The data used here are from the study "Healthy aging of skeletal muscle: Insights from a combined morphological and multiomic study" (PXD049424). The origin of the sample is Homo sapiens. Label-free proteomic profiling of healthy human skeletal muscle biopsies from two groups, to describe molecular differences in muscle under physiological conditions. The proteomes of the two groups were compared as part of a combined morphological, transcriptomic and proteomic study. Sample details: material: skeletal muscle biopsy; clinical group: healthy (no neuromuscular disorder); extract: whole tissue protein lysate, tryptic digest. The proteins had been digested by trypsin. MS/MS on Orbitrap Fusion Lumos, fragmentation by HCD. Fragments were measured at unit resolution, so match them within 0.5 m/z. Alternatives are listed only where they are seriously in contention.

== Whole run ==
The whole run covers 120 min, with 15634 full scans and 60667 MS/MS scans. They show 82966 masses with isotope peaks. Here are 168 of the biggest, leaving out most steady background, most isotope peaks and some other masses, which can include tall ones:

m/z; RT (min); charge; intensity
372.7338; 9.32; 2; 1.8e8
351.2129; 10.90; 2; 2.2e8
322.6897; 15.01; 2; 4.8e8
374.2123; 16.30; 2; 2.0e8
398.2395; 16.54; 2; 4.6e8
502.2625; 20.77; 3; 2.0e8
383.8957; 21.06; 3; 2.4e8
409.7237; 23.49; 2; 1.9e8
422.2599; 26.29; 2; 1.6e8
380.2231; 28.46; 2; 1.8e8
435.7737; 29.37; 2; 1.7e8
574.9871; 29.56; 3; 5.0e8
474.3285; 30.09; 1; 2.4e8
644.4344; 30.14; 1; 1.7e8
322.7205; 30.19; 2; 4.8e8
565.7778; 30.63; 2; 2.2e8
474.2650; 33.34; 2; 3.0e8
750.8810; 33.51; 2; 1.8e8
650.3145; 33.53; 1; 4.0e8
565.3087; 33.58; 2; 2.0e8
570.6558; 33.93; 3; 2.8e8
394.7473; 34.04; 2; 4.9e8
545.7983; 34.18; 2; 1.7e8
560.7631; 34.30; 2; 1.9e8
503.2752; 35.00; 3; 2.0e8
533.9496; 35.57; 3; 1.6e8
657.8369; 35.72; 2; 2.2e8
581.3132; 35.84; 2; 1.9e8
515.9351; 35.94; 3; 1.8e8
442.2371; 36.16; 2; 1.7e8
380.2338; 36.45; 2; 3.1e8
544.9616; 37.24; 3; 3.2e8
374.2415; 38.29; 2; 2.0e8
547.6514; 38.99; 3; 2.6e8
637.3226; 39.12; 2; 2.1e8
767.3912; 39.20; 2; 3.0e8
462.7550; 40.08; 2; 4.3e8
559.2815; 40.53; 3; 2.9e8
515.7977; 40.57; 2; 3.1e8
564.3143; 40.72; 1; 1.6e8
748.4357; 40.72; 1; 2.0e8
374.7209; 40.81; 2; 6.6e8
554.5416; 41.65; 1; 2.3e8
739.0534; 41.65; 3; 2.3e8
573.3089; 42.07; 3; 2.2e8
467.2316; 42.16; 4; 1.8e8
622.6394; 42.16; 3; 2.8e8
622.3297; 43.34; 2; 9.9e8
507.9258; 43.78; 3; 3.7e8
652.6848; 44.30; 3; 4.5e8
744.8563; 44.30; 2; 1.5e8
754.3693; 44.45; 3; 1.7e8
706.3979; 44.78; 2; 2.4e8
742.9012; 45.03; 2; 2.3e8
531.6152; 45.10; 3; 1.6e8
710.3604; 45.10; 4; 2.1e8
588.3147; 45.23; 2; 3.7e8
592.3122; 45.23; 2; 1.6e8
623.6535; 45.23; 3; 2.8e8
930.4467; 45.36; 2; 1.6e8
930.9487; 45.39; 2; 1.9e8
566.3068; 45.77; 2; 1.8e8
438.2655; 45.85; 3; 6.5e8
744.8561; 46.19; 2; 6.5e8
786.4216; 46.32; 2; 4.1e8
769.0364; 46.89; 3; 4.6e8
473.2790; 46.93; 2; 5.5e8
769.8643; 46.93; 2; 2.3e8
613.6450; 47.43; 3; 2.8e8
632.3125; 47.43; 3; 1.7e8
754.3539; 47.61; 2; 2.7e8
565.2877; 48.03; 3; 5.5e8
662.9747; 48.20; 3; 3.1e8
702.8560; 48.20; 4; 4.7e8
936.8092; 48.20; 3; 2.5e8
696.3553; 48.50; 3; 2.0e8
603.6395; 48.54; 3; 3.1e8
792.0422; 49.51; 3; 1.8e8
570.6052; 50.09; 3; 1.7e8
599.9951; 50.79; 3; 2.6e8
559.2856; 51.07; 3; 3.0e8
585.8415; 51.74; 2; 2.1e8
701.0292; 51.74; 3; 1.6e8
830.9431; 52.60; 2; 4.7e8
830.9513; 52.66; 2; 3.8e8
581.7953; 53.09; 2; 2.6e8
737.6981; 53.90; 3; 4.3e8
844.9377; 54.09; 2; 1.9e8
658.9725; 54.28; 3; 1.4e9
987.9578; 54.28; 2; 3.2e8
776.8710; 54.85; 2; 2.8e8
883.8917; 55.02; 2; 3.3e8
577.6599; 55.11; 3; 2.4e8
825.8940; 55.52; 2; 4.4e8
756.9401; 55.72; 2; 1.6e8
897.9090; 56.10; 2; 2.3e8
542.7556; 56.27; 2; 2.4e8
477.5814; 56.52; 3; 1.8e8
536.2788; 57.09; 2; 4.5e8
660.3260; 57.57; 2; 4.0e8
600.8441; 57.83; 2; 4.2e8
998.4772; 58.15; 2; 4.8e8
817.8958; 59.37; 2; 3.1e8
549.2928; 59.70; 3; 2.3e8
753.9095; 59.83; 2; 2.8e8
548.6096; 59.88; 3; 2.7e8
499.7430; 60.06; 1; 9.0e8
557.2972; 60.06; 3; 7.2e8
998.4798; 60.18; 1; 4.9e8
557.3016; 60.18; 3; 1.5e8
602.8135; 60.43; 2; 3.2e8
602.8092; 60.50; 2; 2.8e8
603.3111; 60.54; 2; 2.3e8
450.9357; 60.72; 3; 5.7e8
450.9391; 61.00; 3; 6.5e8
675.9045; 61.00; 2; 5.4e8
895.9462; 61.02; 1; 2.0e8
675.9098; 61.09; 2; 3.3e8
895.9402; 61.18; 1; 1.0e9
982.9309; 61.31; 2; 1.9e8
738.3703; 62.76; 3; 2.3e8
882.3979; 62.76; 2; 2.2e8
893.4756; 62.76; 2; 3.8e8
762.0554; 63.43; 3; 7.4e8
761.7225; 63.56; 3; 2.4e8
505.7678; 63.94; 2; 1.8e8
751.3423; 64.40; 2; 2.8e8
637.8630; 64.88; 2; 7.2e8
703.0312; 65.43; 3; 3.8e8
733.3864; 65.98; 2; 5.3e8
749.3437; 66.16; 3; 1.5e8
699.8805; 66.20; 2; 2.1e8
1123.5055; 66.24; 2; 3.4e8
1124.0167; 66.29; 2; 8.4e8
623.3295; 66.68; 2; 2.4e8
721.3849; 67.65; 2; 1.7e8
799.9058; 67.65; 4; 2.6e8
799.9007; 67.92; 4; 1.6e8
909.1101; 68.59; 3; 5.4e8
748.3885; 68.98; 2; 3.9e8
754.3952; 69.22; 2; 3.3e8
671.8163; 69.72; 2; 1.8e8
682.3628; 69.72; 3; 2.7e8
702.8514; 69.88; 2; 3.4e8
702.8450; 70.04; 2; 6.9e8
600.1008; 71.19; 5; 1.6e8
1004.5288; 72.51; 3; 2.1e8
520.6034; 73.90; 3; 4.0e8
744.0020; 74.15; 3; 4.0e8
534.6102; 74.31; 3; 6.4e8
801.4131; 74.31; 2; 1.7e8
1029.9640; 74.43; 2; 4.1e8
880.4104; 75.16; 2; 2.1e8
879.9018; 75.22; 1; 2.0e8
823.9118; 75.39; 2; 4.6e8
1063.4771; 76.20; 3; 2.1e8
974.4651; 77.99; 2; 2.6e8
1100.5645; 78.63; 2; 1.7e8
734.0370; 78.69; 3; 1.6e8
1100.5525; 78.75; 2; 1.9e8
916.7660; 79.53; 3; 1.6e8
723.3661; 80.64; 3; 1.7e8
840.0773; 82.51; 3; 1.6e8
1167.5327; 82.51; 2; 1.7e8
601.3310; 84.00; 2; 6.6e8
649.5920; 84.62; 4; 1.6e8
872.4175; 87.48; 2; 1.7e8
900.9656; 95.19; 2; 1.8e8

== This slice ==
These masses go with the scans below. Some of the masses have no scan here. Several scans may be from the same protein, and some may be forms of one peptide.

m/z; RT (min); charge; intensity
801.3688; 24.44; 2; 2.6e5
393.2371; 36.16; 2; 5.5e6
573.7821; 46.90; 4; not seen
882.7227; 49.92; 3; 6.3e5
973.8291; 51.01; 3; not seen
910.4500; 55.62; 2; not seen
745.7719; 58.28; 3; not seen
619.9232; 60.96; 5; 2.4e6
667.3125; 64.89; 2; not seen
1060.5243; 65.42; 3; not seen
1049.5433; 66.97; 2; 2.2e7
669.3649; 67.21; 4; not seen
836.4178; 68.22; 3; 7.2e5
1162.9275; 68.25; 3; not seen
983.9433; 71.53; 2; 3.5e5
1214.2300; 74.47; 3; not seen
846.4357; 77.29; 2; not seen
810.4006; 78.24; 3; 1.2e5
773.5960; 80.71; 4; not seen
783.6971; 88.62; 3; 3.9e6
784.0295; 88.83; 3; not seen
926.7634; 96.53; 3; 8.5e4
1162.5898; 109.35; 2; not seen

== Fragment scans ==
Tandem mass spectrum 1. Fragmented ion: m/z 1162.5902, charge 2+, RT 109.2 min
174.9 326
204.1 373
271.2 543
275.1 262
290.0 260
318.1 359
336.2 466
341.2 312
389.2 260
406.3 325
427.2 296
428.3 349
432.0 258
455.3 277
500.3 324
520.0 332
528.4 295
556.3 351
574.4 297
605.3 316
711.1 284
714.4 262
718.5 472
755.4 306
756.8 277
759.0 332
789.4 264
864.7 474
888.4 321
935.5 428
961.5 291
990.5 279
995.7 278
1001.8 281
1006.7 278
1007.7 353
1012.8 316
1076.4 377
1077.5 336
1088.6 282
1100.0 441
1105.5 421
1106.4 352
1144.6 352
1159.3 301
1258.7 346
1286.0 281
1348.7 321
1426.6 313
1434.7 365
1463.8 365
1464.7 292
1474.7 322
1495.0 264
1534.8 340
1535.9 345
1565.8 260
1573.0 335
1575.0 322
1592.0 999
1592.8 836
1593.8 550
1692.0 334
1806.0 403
Annotation:
318.1: b3-H2O
336.2: b3
935.5: y8
1006.7: y9
1088.6: y10-NH3
1105.5: b11 or y10
1348.7: y12
1463.8: y13
1464.7: y13 iso1
1534.8: y14
1535.9: y14 iso1
1592.0: y15
1592.8: y15 iso1
Proposed peptides:
1. TFSLANVGADENVAFALANMLR	probable

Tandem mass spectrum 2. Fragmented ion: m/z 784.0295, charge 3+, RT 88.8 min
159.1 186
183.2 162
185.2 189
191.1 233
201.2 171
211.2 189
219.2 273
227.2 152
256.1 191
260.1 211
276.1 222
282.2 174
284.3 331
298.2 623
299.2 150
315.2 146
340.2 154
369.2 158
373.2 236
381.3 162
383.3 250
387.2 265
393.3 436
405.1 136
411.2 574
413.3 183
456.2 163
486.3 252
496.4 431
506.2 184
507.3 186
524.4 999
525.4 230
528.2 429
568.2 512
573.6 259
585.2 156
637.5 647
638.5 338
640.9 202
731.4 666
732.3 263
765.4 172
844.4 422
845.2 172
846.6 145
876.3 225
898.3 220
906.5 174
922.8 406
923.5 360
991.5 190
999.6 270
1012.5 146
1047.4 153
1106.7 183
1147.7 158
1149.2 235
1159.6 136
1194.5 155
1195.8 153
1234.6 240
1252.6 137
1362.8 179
Annotation:
159.1: immonium W
191.1: a2
219.2: b2
276.1: y2
387.2: y3-H2O
405.1: y3
496.4: y7++
568.2: y4
731.4: y5
732.3: y5 iso1
844.4: y6
845.2: y6 iso1
991.5: y7
1234.6: y9
Proposed peptides:
1. AFQPWEDIQENFLYYEEK via the M+1 peak	probable

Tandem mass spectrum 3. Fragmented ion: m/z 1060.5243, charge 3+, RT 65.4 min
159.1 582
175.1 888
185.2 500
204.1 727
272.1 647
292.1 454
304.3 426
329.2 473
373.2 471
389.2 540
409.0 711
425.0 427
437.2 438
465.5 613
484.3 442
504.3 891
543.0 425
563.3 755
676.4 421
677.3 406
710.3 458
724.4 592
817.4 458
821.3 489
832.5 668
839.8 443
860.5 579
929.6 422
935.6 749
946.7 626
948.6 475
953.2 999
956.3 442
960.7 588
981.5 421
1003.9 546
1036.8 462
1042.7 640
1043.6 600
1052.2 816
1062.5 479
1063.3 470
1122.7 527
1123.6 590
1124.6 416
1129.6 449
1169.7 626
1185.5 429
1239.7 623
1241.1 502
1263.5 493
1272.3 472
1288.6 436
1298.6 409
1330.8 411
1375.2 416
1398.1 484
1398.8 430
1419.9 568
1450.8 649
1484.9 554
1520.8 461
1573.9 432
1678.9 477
Annotation: no assignments
Proposed peptides: not identified

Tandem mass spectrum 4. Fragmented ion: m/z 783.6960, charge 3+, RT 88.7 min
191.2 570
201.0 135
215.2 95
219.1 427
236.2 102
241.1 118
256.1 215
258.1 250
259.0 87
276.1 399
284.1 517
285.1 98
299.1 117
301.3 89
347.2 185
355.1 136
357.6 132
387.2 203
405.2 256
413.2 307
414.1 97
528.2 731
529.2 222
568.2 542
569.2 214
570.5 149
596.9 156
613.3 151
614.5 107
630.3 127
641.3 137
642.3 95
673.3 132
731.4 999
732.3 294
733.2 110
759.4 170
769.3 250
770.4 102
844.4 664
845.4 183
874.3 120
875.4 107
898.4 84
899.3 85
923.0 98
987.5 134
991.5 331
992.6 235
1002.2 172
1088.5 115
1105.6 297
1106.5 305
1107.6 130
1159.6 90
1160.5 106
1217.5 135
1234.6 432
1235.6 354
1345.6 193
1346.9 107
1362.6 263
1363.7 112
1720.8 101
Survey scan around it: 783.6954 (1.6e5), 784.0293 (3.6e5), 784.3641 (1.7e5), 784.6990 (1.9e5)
Annotation:
191.2: a2
219.1: b2
258.1: y2-H2O
276.1: y2
347.2: b3
387.2: y3-H2O
405.2: y3
568.2: y4
569.2: y4 iso1
613.3: b5-NH3
630.3: b5
731.4: y5
732.3: y5 iso1
759.4: b6
844.4: y6
845.4: y6 iso1
874.3: b7
987.5: b8
991.5: y7
992.6: y7 iso1
1002.2: y15++
1088.5: y8-NH3
1105.6: y8
1217.5: y9-NH3
1234.6: y9
1235.6: y9 iso1
1345.6: y10-NH3
1362.6: y10
1363.7: y10 iso1
Proposed peptides:
1. AFQPWEDIQENFLYYEEK	secure

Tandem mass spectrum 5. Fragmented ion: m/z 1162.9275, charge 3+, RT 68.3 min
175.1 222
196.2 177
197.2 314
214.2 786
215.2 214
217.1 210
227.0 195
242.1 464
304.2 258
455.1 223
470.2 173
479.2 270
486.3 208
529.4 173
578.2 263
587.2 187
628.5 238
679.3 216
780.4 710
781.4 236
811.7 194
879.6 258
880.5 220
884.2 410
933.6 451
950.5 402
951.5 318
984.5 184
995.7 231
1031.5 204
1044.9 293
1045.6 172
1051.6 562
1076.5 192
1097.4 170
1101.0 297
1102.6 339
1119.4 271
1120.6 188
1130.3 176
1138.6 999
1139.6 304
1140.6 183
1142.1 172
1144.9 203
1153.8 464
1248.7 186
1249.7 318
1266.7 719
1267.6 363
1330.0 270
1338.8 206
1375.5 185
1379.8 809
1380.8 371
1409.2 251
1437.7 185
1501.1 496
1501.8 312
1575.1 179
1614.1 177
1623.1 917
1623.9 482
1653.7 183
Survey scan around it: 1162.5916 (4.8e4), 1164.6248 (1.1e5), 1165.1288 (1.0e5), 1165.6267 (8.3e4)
Annotation:
214.2: a2
242.1: b2
479.2: y5
486.3: b4
679.3: y7
780.4: y8
781.4: y8 iso1
879.6: y9
950.5: y10
995.7: b19-H2O++
1051.6: y11
1138.6: y12
1139.6: y12 iso1
1248.7: y13-H2O
1266.7: y13
1267.6: y13 iso1
1330.0: y26++
1379.8: y14
1380.8: y14 iso1
1409.2: y28++
1501.1: y30++
1623.1: y32++
Proposed peptides:
1. QIPFPSGTPLHANSMVSENVIQSTAVTTVSSGTK via the M+1 peak	uncertain
2. QIPFPSGTPLHAN[+0.9840]SMVSENVIQSTAVTTVSSGTK	outside chance
3. QIPFPSGTPLHANSMVSEN[+0.9840]VIQSTAVTTVSSGTK	outside chance

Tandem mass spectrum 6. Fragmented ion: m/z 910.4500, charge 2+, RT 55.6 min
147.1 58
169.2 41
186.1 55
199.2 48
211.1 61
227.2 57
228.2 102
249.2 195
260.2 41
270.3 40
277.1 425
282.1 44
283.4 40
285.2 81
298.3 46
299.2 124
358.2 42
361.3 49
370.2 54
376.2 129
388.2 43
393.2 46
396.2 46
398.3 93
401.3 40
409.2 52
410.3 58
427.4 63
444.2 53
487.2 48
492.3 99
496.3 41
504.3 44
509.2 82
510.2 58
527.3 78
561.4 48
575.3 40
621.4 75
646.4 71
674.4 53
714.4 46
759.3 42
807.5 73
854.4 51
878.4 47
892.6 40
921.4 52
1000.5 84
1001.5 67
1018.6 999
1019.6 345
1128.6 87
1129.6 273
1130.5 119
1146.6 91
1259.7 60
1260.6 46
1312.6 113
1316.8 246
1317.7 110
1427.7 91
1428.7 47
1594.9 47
Annotation:
147.1: y1
249.2: a2
277.1: b2
358.2: b3-H2O
361.3: y3
376.2: b3
487.2: b4-NH3
492.3: y4
504.3: b4
561.4: b5
621.4: y5
646.4: a6
674.4: b6
807.5: y7
921.4: y8
1000.5: y9-H2O
1018.6: y9
1019.6: y9 iso1
1128.6: y10-H2O
1129.6: y10-NH3
1130.5: y10-NH3 iso1
1146.6: y10
1259.7: y11
1260.6: y11 iso1
1316.8: y12
1317.7: y12 iso1
1427.7: y13-NH3
1428.7: y13-NH3 iso1
Proposed peptides:
1. FEVQGLQPNGEEMTLK	secure

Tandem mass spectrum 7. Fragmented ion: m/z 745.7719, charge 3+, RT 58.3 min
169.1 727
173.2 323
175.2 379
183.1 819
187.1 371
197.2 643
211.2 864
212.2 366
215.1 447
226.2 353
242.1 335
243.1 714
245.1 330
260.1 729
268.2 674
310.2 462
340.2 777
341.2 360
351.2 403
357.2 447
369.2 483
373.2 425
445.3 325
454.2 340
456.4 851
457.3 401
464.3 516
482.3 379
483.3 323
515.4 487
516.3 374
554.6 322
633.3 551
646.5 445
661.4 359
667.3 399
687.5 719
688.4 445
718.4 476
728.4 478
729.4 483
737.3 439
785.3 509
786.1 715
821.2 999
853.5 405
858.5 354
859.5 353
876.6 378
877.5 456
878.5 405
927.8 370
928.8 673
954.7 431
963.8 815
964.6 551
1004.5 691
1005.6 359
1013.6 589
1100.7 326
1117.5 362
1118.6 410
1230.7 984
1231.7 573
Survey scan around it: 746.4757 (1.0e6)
Annotation:
183.1: a2
211.2: b2
260.1: y2
310.2: b3
456.4: y4
482.3: b5
785.3: y14++
821.2: y15++
876.6: y8
877.5: b9 or y16++
963.8: y18++
1004.5: y9
1230.7: y11
Proposed peptides:
1. LPVATIAPNKPEQGSYLPVLK	probable

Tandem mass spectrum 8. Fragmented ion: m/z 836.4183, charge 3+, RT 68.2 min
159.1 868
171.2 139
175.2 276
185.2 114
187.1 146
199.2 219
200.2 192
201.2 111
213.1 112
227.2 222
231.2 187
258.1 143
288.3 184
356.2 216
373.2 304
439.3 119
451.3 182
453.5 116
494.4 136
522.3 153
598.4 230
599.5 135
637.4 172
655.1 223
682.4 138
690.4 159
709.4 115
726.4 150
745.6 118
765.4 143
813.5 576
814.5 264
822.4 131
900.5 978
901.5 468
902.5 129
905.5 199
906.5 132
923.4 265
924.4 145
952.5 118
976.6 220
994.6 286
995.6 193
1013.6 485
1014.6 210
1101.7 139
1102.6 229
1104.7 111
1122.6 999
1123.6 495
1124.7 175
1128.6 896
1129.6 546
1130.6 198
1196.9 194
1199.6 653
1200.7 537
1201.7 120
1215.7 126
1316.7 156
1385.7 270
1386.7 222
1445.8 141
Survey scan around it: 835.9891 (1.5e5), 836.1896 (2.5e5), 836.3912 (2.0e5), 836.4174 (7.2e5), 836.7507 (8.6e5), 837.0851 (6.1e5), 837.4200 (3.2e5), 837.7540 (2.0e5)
Annotation:
159.1: immonium W
171.2: b2
175.2: y1
288.3: y2
451.3: y3
494.4: a5
522.3: b5
598.4: y4
637.4: b6
655.1: b12++
690.4: b13++
709.4: y5-NH3
726.4: y5
765.4: b7
813.5: y6
814.5: y6 iso1
822.4: b8
900.5: y7
901.5: y7 iso1
905.5: b9-H2O
923.4: b9
924.4: b9 iso1
976.6: b10-H2O
994.6: b10
1013.6: y8
1014.6: y8 iso1
1101.7: b20-H2O++
1122.6: b11
1123.6: b11 iso1
1128.6: y9
1129.6: y9 iso1
1199.6: y10
1200.7: y10 iso1
1385.7: y11
1386.7: y11 iso1
Proposed peptides:
1. AVTLHDQGTAQWADLSSQFYLR	secure

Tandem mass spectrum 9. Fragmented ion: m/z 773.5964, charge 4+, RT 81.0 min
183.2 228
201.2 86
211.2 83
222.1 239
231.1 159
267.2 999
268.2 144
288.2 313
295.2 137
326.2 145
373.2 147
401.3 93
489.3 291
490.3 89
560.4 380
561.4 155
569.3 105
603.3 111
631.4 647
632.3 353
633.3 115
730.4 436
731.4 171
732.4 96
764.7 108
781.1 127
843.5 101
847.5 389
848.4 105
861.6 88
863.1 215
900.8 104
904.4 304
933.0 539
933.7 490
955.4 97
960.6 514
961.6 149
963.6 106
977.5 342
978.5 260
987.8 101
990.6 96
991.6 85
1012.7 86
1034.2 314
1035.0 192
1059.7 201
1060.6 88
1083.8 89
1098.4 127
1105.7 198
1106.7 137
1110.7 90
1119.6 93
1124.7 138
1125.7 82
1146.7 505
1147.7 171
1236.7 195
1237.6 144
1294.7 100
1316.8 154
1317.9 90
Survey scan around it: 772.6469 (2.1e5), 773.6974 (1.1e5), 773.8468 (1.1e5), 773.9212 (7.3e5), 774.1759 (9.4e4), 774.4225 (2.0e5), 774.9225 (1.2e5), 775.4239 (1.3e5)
Annotation:
267.2: a2
288.2: y2
295.2: b2
489.3: y4
490.3: y4 iso1
560.4: y5
561.4: y5 iso1
631.4: y6
632.3: y6 iso1
730.4: y7
731.4: y7 iso1
843.5: y8
900.8: y23+++
987.8: y25+++
990.6: y9
1034.2: y18++
1098.4: y19++
1105.7: y10
1106.7: y10 iso1
1236.7: y11
1237.6: y11 iso1
Proposed peptides:
1. MYPIDFEKDDDSN[+0.9840]FHMDFIVAASNLR	uncertain
2. MYPIDFEKDDDSNFHMDFIVAASNLR via the M+1 peak	outside chance
The extra dalton could be deamidation or an isotope peak.

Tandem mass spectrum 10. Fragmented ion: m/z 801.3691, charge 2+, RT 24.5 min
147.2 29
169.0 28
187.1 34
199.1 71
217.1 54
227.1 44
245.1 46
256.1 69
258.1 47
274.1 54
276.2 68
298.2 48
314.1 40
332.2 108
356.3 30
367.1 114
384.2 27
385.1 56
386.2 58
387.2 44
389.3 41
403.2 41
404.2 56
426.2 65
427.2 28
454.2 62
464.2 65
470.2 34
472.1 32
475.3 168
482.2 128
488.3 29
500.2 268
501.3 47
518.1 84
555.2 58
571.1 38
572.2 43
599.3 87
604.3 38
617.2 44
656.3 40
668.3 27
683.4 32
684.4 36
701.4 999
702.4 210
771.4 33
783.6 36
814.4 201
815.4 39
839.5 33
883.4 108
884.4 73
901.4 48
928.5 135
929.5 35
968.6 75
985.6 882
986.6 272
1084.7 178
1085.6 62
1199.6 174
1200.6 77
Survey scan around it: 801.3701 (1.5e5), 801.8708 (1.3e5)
Annotation:
147.2: y1
169.0: b2-H2O
187.1: b2
256.1: b3-H2O
258.1: y2-H2O
274.1: b3
276.2: y2
385.1: b4-H2O
403.2: b4
404.2: y3
475.3: y4
500.2: b5-H2O
501.3: b5-H2O iso1
518.1: b5
599.3: b6-H2O
604.3: y5
617.2: b6
656.3: b7-H2O
683.4: y6-H2O
684.4: y6-NH3
701.4: y6
702.4: y6 iso1
771.4: b8-NH3
814.4: y7
815.4: y7 iso1
883.4: b9-H2O
901.4: b9
928.5: y8
929.5: y8 iso1
968.6: y9-NH3
985.6: y9
986.6: y9 iso1
1084.7: y10
1085.6: y10 iso1
1199.6: y11
1200.6: y11 iso1
Proposed peptides:
1. EGSEDVGNLPEAQEK	secure

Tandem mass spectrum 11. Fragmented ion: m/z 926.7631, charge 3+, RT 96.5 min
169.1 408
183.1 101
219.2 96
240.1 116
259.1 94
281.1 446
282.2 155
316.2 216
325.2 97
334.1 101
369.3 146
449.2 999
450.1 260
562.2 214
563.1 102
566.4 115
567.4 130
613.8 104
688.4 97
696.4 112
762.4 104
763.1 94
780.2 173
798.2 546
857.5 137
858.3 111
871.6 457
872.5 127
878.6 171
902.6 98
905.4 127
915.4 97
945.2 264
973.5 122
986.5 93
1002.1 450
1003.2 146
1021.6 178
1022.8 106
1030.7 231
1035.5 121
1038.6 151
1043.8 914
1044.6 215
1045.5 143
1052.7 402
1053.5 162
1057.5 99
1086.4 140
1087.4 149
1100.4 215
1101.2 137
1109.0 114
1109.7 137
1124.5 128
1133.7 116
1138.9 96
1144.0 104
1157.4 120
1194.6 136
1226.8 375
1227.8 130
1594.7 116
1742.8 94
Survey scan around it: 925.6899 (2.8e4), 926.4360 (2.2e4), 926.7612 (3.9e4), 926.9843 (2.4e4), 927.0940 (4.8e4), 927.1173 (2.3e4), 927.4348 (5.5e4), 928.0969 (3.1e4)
Annotation:
281.1: y2
316.2: b3-H2O
334.1: b3 or y3-H2O
449.2: y4
450.1: y4 iso1
562.2: y5
563.1: y5 iso1
762.4: b14++
798.2: b15++
871.6: b16++
915.4: b8
945.2: b17++
986.5: b9
1002.1: b18++
1043.8: b19-H2O++
1052.7: b19++
1057.5: b10
1109.0: b20++
1194.6: b11
1594.7: b15
Proposed peptides:
1. GYLEDEHAAAHAEEAFFNTILPAFD	secure

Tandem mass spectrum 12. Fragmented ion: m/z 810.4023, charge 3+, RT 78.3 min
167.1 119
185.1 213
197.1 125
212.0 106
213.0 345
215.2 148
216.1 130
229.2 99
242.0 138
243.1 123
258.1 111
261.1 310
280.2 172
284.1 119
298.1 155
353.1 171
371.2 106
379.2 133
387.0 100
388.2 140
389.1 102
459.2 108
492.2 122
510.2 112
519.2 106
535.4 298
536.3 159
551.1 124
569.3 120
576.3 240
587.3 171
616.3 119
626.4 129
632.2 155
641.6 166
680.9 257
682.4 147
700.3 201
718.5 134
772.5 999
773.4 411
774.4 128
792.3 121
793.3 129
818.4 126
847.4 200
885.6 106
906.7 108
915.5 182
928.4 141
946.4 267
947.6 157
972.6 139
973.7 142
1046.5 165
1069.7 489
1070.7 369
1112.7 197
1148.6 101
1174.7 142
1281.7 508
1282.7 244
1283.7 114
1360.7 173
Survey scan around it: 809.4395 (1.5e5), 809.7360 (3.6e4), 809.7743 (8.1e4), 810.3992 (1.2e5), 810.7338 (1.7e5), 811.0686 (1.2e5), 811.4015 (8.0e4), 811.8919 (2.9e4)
Annotation:
215.2: a2
353.1: b3-H2O
371.2: b3
388.2: y3
519.2: y4
535.4: y10++
569.3: b5-H2O
576.3: y5
587.3: b5
641.6: y12++
680.9: b12++
700.3: b6-H2O
772.5: y7
773.4: y7 iso1
847.4: b7
885.6: y8
928.4: b8-H2O
946.4: b8
947.6: b8 iso1
972.6: y9
1069.7: y10
1070.7: y10 iso1
1148.6: b10
1281.7: y12
1282.7: y12 iso1
1360.7: b12
Proposed peptides:
1. ELQSEMEVMAPDPSLPVGMIQK	probable

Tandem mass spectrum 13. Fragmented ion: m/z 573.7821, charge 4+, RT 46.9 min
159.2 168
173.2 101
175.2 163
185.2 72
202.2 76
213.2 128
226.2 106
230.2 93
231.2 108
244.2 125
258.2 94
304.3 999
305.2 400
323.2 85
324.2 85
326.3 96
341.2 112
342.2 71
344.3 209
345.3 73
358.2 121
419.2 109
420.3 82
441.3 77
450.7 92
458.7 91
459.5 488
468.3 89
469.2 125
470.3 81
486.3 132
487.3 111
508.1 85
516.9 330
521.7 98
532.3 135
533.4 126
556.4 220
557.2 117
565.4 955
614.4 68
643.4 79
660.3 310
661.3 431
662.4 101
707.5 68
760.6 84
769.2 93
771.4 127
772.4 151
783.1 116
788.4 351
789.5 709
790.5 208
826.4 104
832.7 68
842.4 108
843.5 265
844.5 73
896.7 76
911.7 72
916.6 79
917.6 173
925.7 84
Annotation: no assignments
Proposed peptides: no peptide assigned

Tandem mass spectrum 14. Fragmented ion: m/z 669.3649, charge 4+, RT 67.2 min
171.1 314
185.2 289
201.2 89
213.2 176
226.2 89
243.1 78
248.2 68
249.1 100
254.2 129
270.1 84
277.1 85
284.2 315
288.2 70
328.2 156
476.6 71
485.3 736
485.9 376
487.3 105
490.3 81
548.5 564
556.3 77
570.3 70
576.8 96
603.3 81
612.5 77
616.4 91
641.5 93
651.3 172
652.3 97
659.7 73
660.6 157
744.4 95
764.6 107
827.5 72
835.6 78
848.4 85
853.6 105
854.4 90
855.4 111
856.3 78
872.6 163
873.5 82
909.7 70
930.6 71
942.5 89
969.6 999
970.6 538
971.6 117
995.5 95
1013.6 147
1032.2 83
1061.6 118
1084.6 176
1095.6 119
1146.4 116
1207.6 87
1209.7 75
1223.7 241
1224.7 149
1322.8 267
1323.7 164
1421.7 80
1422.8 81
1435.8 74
Annotation:
171.1: b2
284.2: b3
485.3: y9++ or b10++
485.9: y14+++
487.3: y4
570.3: y11++
616.4: y5
659.7: y19+++
744.4: y6
764.6: y22+++
872.6: y8
873.5: y8 iso1
909.7: y17++
969.6: y9 or b10
1032.2: y20++
1146.4: y22++
1435.8: a14
Proposed peptides:
1. AVLVDLSGTLHIEDAAVPGAQEALKR via the M+1 peak	outside chance

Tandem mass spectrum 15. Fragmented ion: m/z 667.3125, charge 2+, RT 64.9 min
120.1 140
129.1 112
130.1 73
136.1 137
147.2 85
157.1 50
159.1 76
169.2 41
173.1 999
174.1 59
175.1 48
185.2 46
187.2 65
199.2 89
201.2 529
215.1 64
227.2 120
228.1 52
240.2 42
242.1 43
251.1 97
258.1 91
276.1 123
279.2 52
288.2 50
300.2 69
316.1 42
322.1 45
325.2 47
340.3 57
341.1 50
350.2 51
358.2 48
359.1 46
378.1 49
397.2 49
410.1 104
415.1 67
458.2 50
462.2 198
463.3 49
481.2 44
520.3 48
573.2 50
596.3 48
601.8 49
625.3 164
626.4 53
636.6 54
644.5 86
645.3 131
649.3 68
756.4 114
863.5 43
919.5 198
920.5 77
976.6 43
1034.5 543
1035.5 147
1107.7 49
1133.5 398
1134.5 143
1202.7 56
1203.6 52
Annotation:
129.1: y1-H2O
136.1: immonium Y
147.2: y1
159.1: immonium W
173.1: a2
201.2: b2
258.1: y2-H2O
276.1: y2
300.2: b3
397.2: b4-H2O
415.1: b4
462.2: y3
463.3: y3 iso1
625.3: y4
626.4: y4 iso1
756.4: y5
919.5: y6
920.5: y6 iso1
1034.5: y7
1035.5: y7 iso1
1133.5: y8
1134.5: y8 iso1
Proposed peptides:
1. SLVDYMYWEK	secure

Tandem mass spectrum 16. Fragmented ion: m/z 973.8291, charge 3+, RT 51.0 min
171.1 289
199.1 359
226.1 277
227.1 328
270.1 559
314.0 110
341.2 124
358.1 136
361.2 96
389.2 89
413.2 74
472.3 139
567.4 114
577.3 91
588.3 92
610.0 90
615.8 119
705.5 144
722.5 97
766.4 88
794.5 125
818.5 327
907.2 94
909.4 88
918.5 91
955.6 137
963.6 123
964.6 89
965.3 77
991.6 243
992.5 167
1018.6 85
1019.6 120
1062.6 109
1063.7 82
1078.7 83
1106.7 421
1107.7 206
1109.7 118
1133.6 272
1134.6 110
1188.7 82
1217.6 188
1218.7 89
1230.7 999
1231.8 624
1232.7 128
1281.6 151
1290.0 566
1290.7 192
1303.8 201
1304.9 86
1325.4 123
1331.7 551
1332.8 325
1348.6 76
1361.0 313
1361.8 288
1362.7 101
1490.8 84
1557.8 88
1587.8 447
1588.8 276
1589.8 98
Annotation:
199.1: b2
270.1: b3
341.2: b4
361.2: y3
472.3: y4-H2O
567.4: y10++
577.3: y5
615.8: y11++
705.5: y6 or b7-NH3
722.5: b7
794.5: y14++
818.5: y7
907.2: y16++
1018.6: y9
1078.7: a11
1106.7: b11
1133.6: y10
1134.6: y10 iso1
1230.7: y11
1231.8: y11 iso1
1290.0: y23++
1325.4: y24++
1331.7: b13
1332.8: b13 iso1
1361.0: y25++
1361.8: y12
1362.7: y12 iso1
1490.8: y13
1557.8: b15
1587.8: y14
1588.8: y14 iso1
Proposed peptides:
1. VVAAPQRPGTEPQPEMPDTVLQSETLK via the M+1 peak	uncertain
2. VVAAPQRPGTEPQ[+0.9840]PEMPDTVLQSETLK	outside chance

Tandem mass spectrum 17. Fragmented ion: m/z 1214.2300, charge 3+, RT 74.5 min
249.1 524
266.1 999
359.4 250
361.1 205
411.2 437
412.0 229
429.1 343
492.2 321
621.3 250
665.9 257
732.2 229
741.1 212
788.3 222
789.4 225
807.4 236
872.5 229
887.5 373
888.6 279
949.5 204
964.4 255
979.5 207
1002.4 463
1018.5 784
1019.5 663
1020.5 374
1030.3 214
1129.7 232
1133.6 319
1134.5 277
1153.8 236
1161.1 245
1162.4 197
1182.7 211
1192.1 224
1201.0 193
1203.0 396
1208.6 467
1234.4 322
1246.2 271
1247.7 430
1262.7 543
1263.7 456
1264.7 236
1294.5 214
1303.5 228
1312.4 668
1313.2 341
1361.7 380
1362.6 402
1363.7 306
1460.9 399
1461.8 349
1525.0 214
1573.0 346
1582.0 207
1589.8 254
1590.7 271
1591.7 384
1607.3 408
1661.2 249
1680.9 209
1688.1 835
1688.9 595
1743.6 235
Annotation:
249.1: b2-NH3
266.1: b2
361.1: y3
411.2: b3-H2O
429.1: b3
492.2: y4
621.3: y5
789.4: y7-H2O
807.4: y7
964.4: b23+++
1162.4: b17++
1247.7: b19++
1525.0: y25++
1688.1: y27++
Proposed peptides:
1. HQYYNQEWTLWDRFEVQGLQPN[+0.9840]GEEMTLK	outside chance
2. HQYYN[+0.9840]QEWTLWDRFEVQGLQPNGEEMTLK	outside chance
3. HQYYNQ[+0.9840]EWTLWDRFEVQGLQPNGEEMTLK	outside chance
Same sequence; the site is what is uncertain.

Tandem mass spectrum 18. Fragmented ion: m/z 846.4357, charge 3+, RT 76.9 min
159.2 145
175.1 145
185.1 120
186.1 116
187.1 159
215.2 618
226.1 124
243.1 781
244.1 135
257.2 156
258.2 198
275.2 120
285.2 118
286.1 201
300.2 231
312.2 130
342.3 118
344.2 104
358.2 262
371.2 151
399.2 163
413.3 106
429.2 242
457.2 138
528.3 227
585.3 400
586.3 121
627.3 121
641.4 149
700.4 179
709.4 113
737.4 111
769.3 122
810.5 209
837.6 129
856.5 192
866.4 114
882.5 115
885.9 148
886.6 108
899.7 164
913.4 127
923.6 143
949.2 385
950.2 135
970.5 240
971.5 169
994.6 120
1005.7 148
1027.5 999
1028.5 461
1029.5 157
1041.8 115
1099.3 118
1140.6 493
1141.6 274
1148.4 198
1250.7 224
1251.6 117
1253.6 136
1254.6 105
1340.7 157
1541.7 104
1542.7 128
Annotation:
175.1: y1
215.2: a2
243.1: b2
312.2: y2
342.3: b3
457.2: b4
528.3: y4 or b5
585.3: y5
586.3: y5 iso1
627.3: y13++
641.4: b6
700.4: y6
856.5: y8
899.7: y19++
913.4: y9
949.2: y20++
970.5: y10
971.5: y10 iso1
1005.7: y21++ or b22++
1027.5: y11
1028.5: y11 iso1
1140.6: y12
1141.6: y12 iso1
1148.4: y24++
1253.6: y13
1254.6: y13 iso1
1340.7: y14
1541.7: y16
Proposed peptides:
1. LEVDAIVNAANSSLLGGGGVDGCIHR	secure

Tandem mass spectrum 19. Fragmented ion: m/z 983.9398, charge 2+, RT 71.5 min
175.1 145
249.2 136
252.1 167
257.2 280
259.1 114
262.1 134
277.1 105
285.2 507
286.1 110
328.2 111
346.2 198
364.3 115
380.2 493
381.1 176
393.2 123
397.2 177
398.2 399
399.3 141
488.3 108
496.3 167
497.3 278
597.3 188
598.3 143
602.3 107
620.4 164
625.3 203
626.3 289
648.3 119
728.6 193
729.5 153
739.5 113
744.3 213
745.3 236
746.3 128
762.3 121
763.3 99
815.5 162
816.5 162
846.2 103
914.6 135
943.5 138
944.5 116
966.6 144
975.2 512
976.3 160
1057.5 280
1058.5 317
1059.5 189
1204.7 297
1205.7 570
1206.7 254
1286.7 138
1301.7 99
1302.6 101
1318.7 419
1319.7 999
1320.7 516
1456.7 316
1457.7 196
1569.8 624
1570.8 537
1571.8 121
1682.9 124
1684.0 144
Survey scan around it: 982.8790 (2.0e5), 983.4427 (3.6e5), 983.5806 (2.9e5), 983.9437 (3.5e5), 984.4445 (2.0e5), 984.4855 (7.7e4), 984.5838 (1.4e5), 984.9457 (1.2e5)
Annotation:
175.1: y1
249.2: a2
259.1: b2-H2O
262.1: y2
277.1: b2
346.2: b3-H2O
364.3: b3
393.2: y3
597.3: y5
620.4: a5
648.3: b5
744.3: y6
745.3: b6-H2O
763.3: b6
815.5: y7
846.2: y14++
943.5: y8
975.2: prec-H2O++
1057.5: y9
1204.7: y10
1301.7: y11-H2O
1302.6: y11-NH3
1319.7: y11
1320.7: y11 iso1
1456.7: y12
1457.7: y12 iso1
Proposed peptides:
1. EFSFHN[+0.9840]FNQAFGFMSR	outside chance
2. EFSFHNFN[+0.9840]QAFGFMSR	outside chance
3. EFSFHNFNQ[+0.9840]AFGFMSR	outside chance
4. EFSFHNFNQAFGFMSR via the M+1 peak	outside chance

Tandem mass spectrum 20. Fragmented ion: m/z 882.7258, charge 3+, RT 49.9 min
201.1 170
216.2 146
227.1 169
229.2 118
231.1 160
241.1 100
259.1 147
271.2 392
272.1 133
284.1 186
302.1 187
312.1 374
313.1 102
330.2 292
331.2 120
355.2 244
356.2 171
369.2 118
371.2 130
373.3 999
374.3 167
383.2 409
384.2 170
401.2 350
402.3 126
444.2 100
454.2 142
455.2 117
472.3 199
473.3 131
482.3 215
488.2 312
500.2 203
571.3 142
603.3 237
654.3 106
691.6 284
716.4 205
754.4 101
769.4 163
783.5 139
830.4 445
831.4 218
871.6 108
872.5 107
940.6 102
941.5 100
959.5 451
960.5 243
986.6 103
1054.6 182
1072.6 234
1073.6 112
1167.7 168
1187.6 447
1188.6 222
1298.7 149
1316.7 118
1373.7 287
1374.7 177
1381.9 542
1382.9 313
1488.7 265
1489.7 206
Annotation:
231.1: a2
241.1: b2-H2O
259.1: b2
302.1: a3 or y5++
312.1: b3-H2O
330.2: b3
355.2: y3-H2O
373.3: y3
374.3: y3 iso1
383.2: b4-H2O
401.2: b4
402.3: b4 iso1
472.3: a5 or b10++
482.3: b5-H2O
488.2: y4
500.2: b5
571.3: b6
603.3: y5
654.3: b7-H2O
716.4: y6
783.5: b8-H2O
830.4: y7
831.4: y7 iso1
959.5: y8
960.5: y8 iso1
1054.6: y9-H2O
1072.6: y9
1073.6: y9 iso1
1187.6: y10
1188.6: y10 iso1
1298.7: y11-H2O
1316.7: y11
1373.7: y12
1374.7: y12 iso1
1488.7: y13
1489.7: y13 iso1
Proposed peptides:
1. EEAAVATEAASQN[+0.9840]GEDLENLDDPEK	favoured
2. EEAAVATEAASQNGEDLENLDDPEK via the M+1 peak	outside chance
The extra dalton could be deamidation or an isotope peak.

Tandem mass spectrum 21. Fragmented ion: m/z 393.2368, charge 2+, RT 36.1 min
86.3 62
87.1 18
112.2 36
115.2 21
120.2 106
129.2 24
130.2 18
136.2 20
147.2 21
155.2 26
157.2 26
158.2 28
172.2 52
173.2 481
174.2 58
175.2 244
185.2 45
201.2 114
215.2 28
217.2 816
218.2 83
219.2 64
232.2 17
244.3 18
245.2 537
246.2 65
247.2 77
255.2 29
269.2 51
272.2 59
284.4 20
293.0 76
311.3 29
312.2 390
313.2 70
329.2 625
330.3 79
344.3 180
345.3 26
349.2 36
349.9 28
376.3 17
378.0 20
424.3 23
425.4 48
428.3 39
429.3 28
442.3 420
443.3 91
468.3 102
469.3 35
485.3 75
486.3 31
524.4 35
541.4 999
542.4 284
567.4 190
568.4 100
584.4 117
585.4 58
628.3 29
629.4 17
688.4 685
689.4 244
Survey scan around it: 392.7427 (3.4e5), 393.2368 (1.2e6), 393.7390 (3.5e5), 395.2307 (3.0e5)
Annotation:
86.3: immonium L/I
120.2: immonium F
157.2: y1-H2O
158.2: y1-NH3
175.2: y1
215.2: y2-NH3
217.2: a2
232.2: y2
245.2: b2
311.3: y3-H2O
312.2: y3-NH3
329.2: y3
344.3: b3
424.3: y4-H2O
425.4: y4-NH3
442.3: y4
443.3: y4 iso1
524.4: y5-NH3
541.4: y5
542.4: y5 iso1
688.4: y6
689.4: y6 iso1
Proposed peptides:
1. PFVIPGR	probable

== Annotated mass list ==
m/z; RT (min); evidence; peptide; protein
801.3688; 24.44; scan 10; EGSEDVGNLPEAQEK; SH3BGR
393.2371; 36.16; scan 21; PFVIPGR; -
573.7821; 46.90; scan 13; no label; -
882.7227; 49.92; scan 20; EEAAVATEAASQN[+0.9840]GEDLENLDDPEK (uncertain); APOBEC2
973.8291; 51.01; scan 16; VVAAPQRPGTEPQPEMPDTVLQSETLK via the M+1 peak (modification uncertain); LETM1
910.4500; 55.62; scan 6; FEVQGLQPNGEEMTLK; UBA1
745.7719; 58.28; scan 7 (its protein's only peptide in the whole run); LPVATIAPNKPEQGSYLPVLK; C4orf54 (rests on one peptide)
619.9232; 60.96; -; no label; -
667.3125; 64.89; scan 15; SLVDYMYWEK; LMOD3
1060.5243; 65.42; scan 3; no label; -
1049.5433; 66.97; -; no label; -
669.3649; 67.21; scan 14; AVLVDLSGTLHIEDAAVPGAQEALKR via the M+1 peak (only a guess); HDHD2, if the peptide is right
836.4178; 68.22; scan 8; AVTLHDQGTAQWADLSSQFYLR; UBA1
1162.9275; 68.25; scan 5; QIPFPSGTPLHANSMVSENVIQSTAVTTVSSGTK via the M+1 peak (modification uncertain); AIMP1
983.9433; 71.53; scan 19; EFSFHN[+0.9840]FNQAFGFMSR (modification uncertain); PCBD2
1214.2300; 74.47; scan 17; HQYYNQEWTLWDRFEVQGLQPN[+0.9840]GEEMTLK (only a guess); UBA1, if the peptide is right
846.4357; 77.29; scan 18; LEVDAIVNAANSSLLGGGGVDGCIHR; MACROD1
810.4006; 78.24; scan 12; ELQSEMEVMAPDPSLPVGMIQK; LMOD3
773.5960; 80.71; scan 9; MYPIDFEKDDDSN[+0.9840]FHMDFIVAASNLR (uncertain); UBA1, if the peptide is right
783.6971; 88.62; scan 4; AFQPWEDIQENFLYYEEK; APOBEC2
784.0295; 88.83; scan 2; AFQPWEDIQENFLYYEEK via the M+1 peak; APOBEC2
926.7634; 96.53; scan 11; GYLEDEHAAAHAEEAFFNTILPAFD; APOBEC2
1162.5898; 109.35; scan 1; TFSLANVGADENVAFALANMLR; LMOD3

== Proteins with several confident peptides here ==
- Scans 1, 12 and 15: 3 peptides of Leiomodin-3 (LMOD3, Q0VAK6). These scans cover residues 34-55, 70-79 and 286-307 of its 560 residues.
- Scans 2, 4, 11 and 20: 3 peptides of C->U-editing enzyme APOBEC-2 (APOBEC2, Q9Y235). These scans cover residues 5-29, 88-112 and 201-218 of its 224 residues.
- Scans 6 and 8: 2 peptides of Ubiquitin-like modifier-activating enzyme 1 (UBA1, P22314). These scans cover residues 98-119 and 958-973 of its 1058 residues. Scans 9 and 17 may belong here too.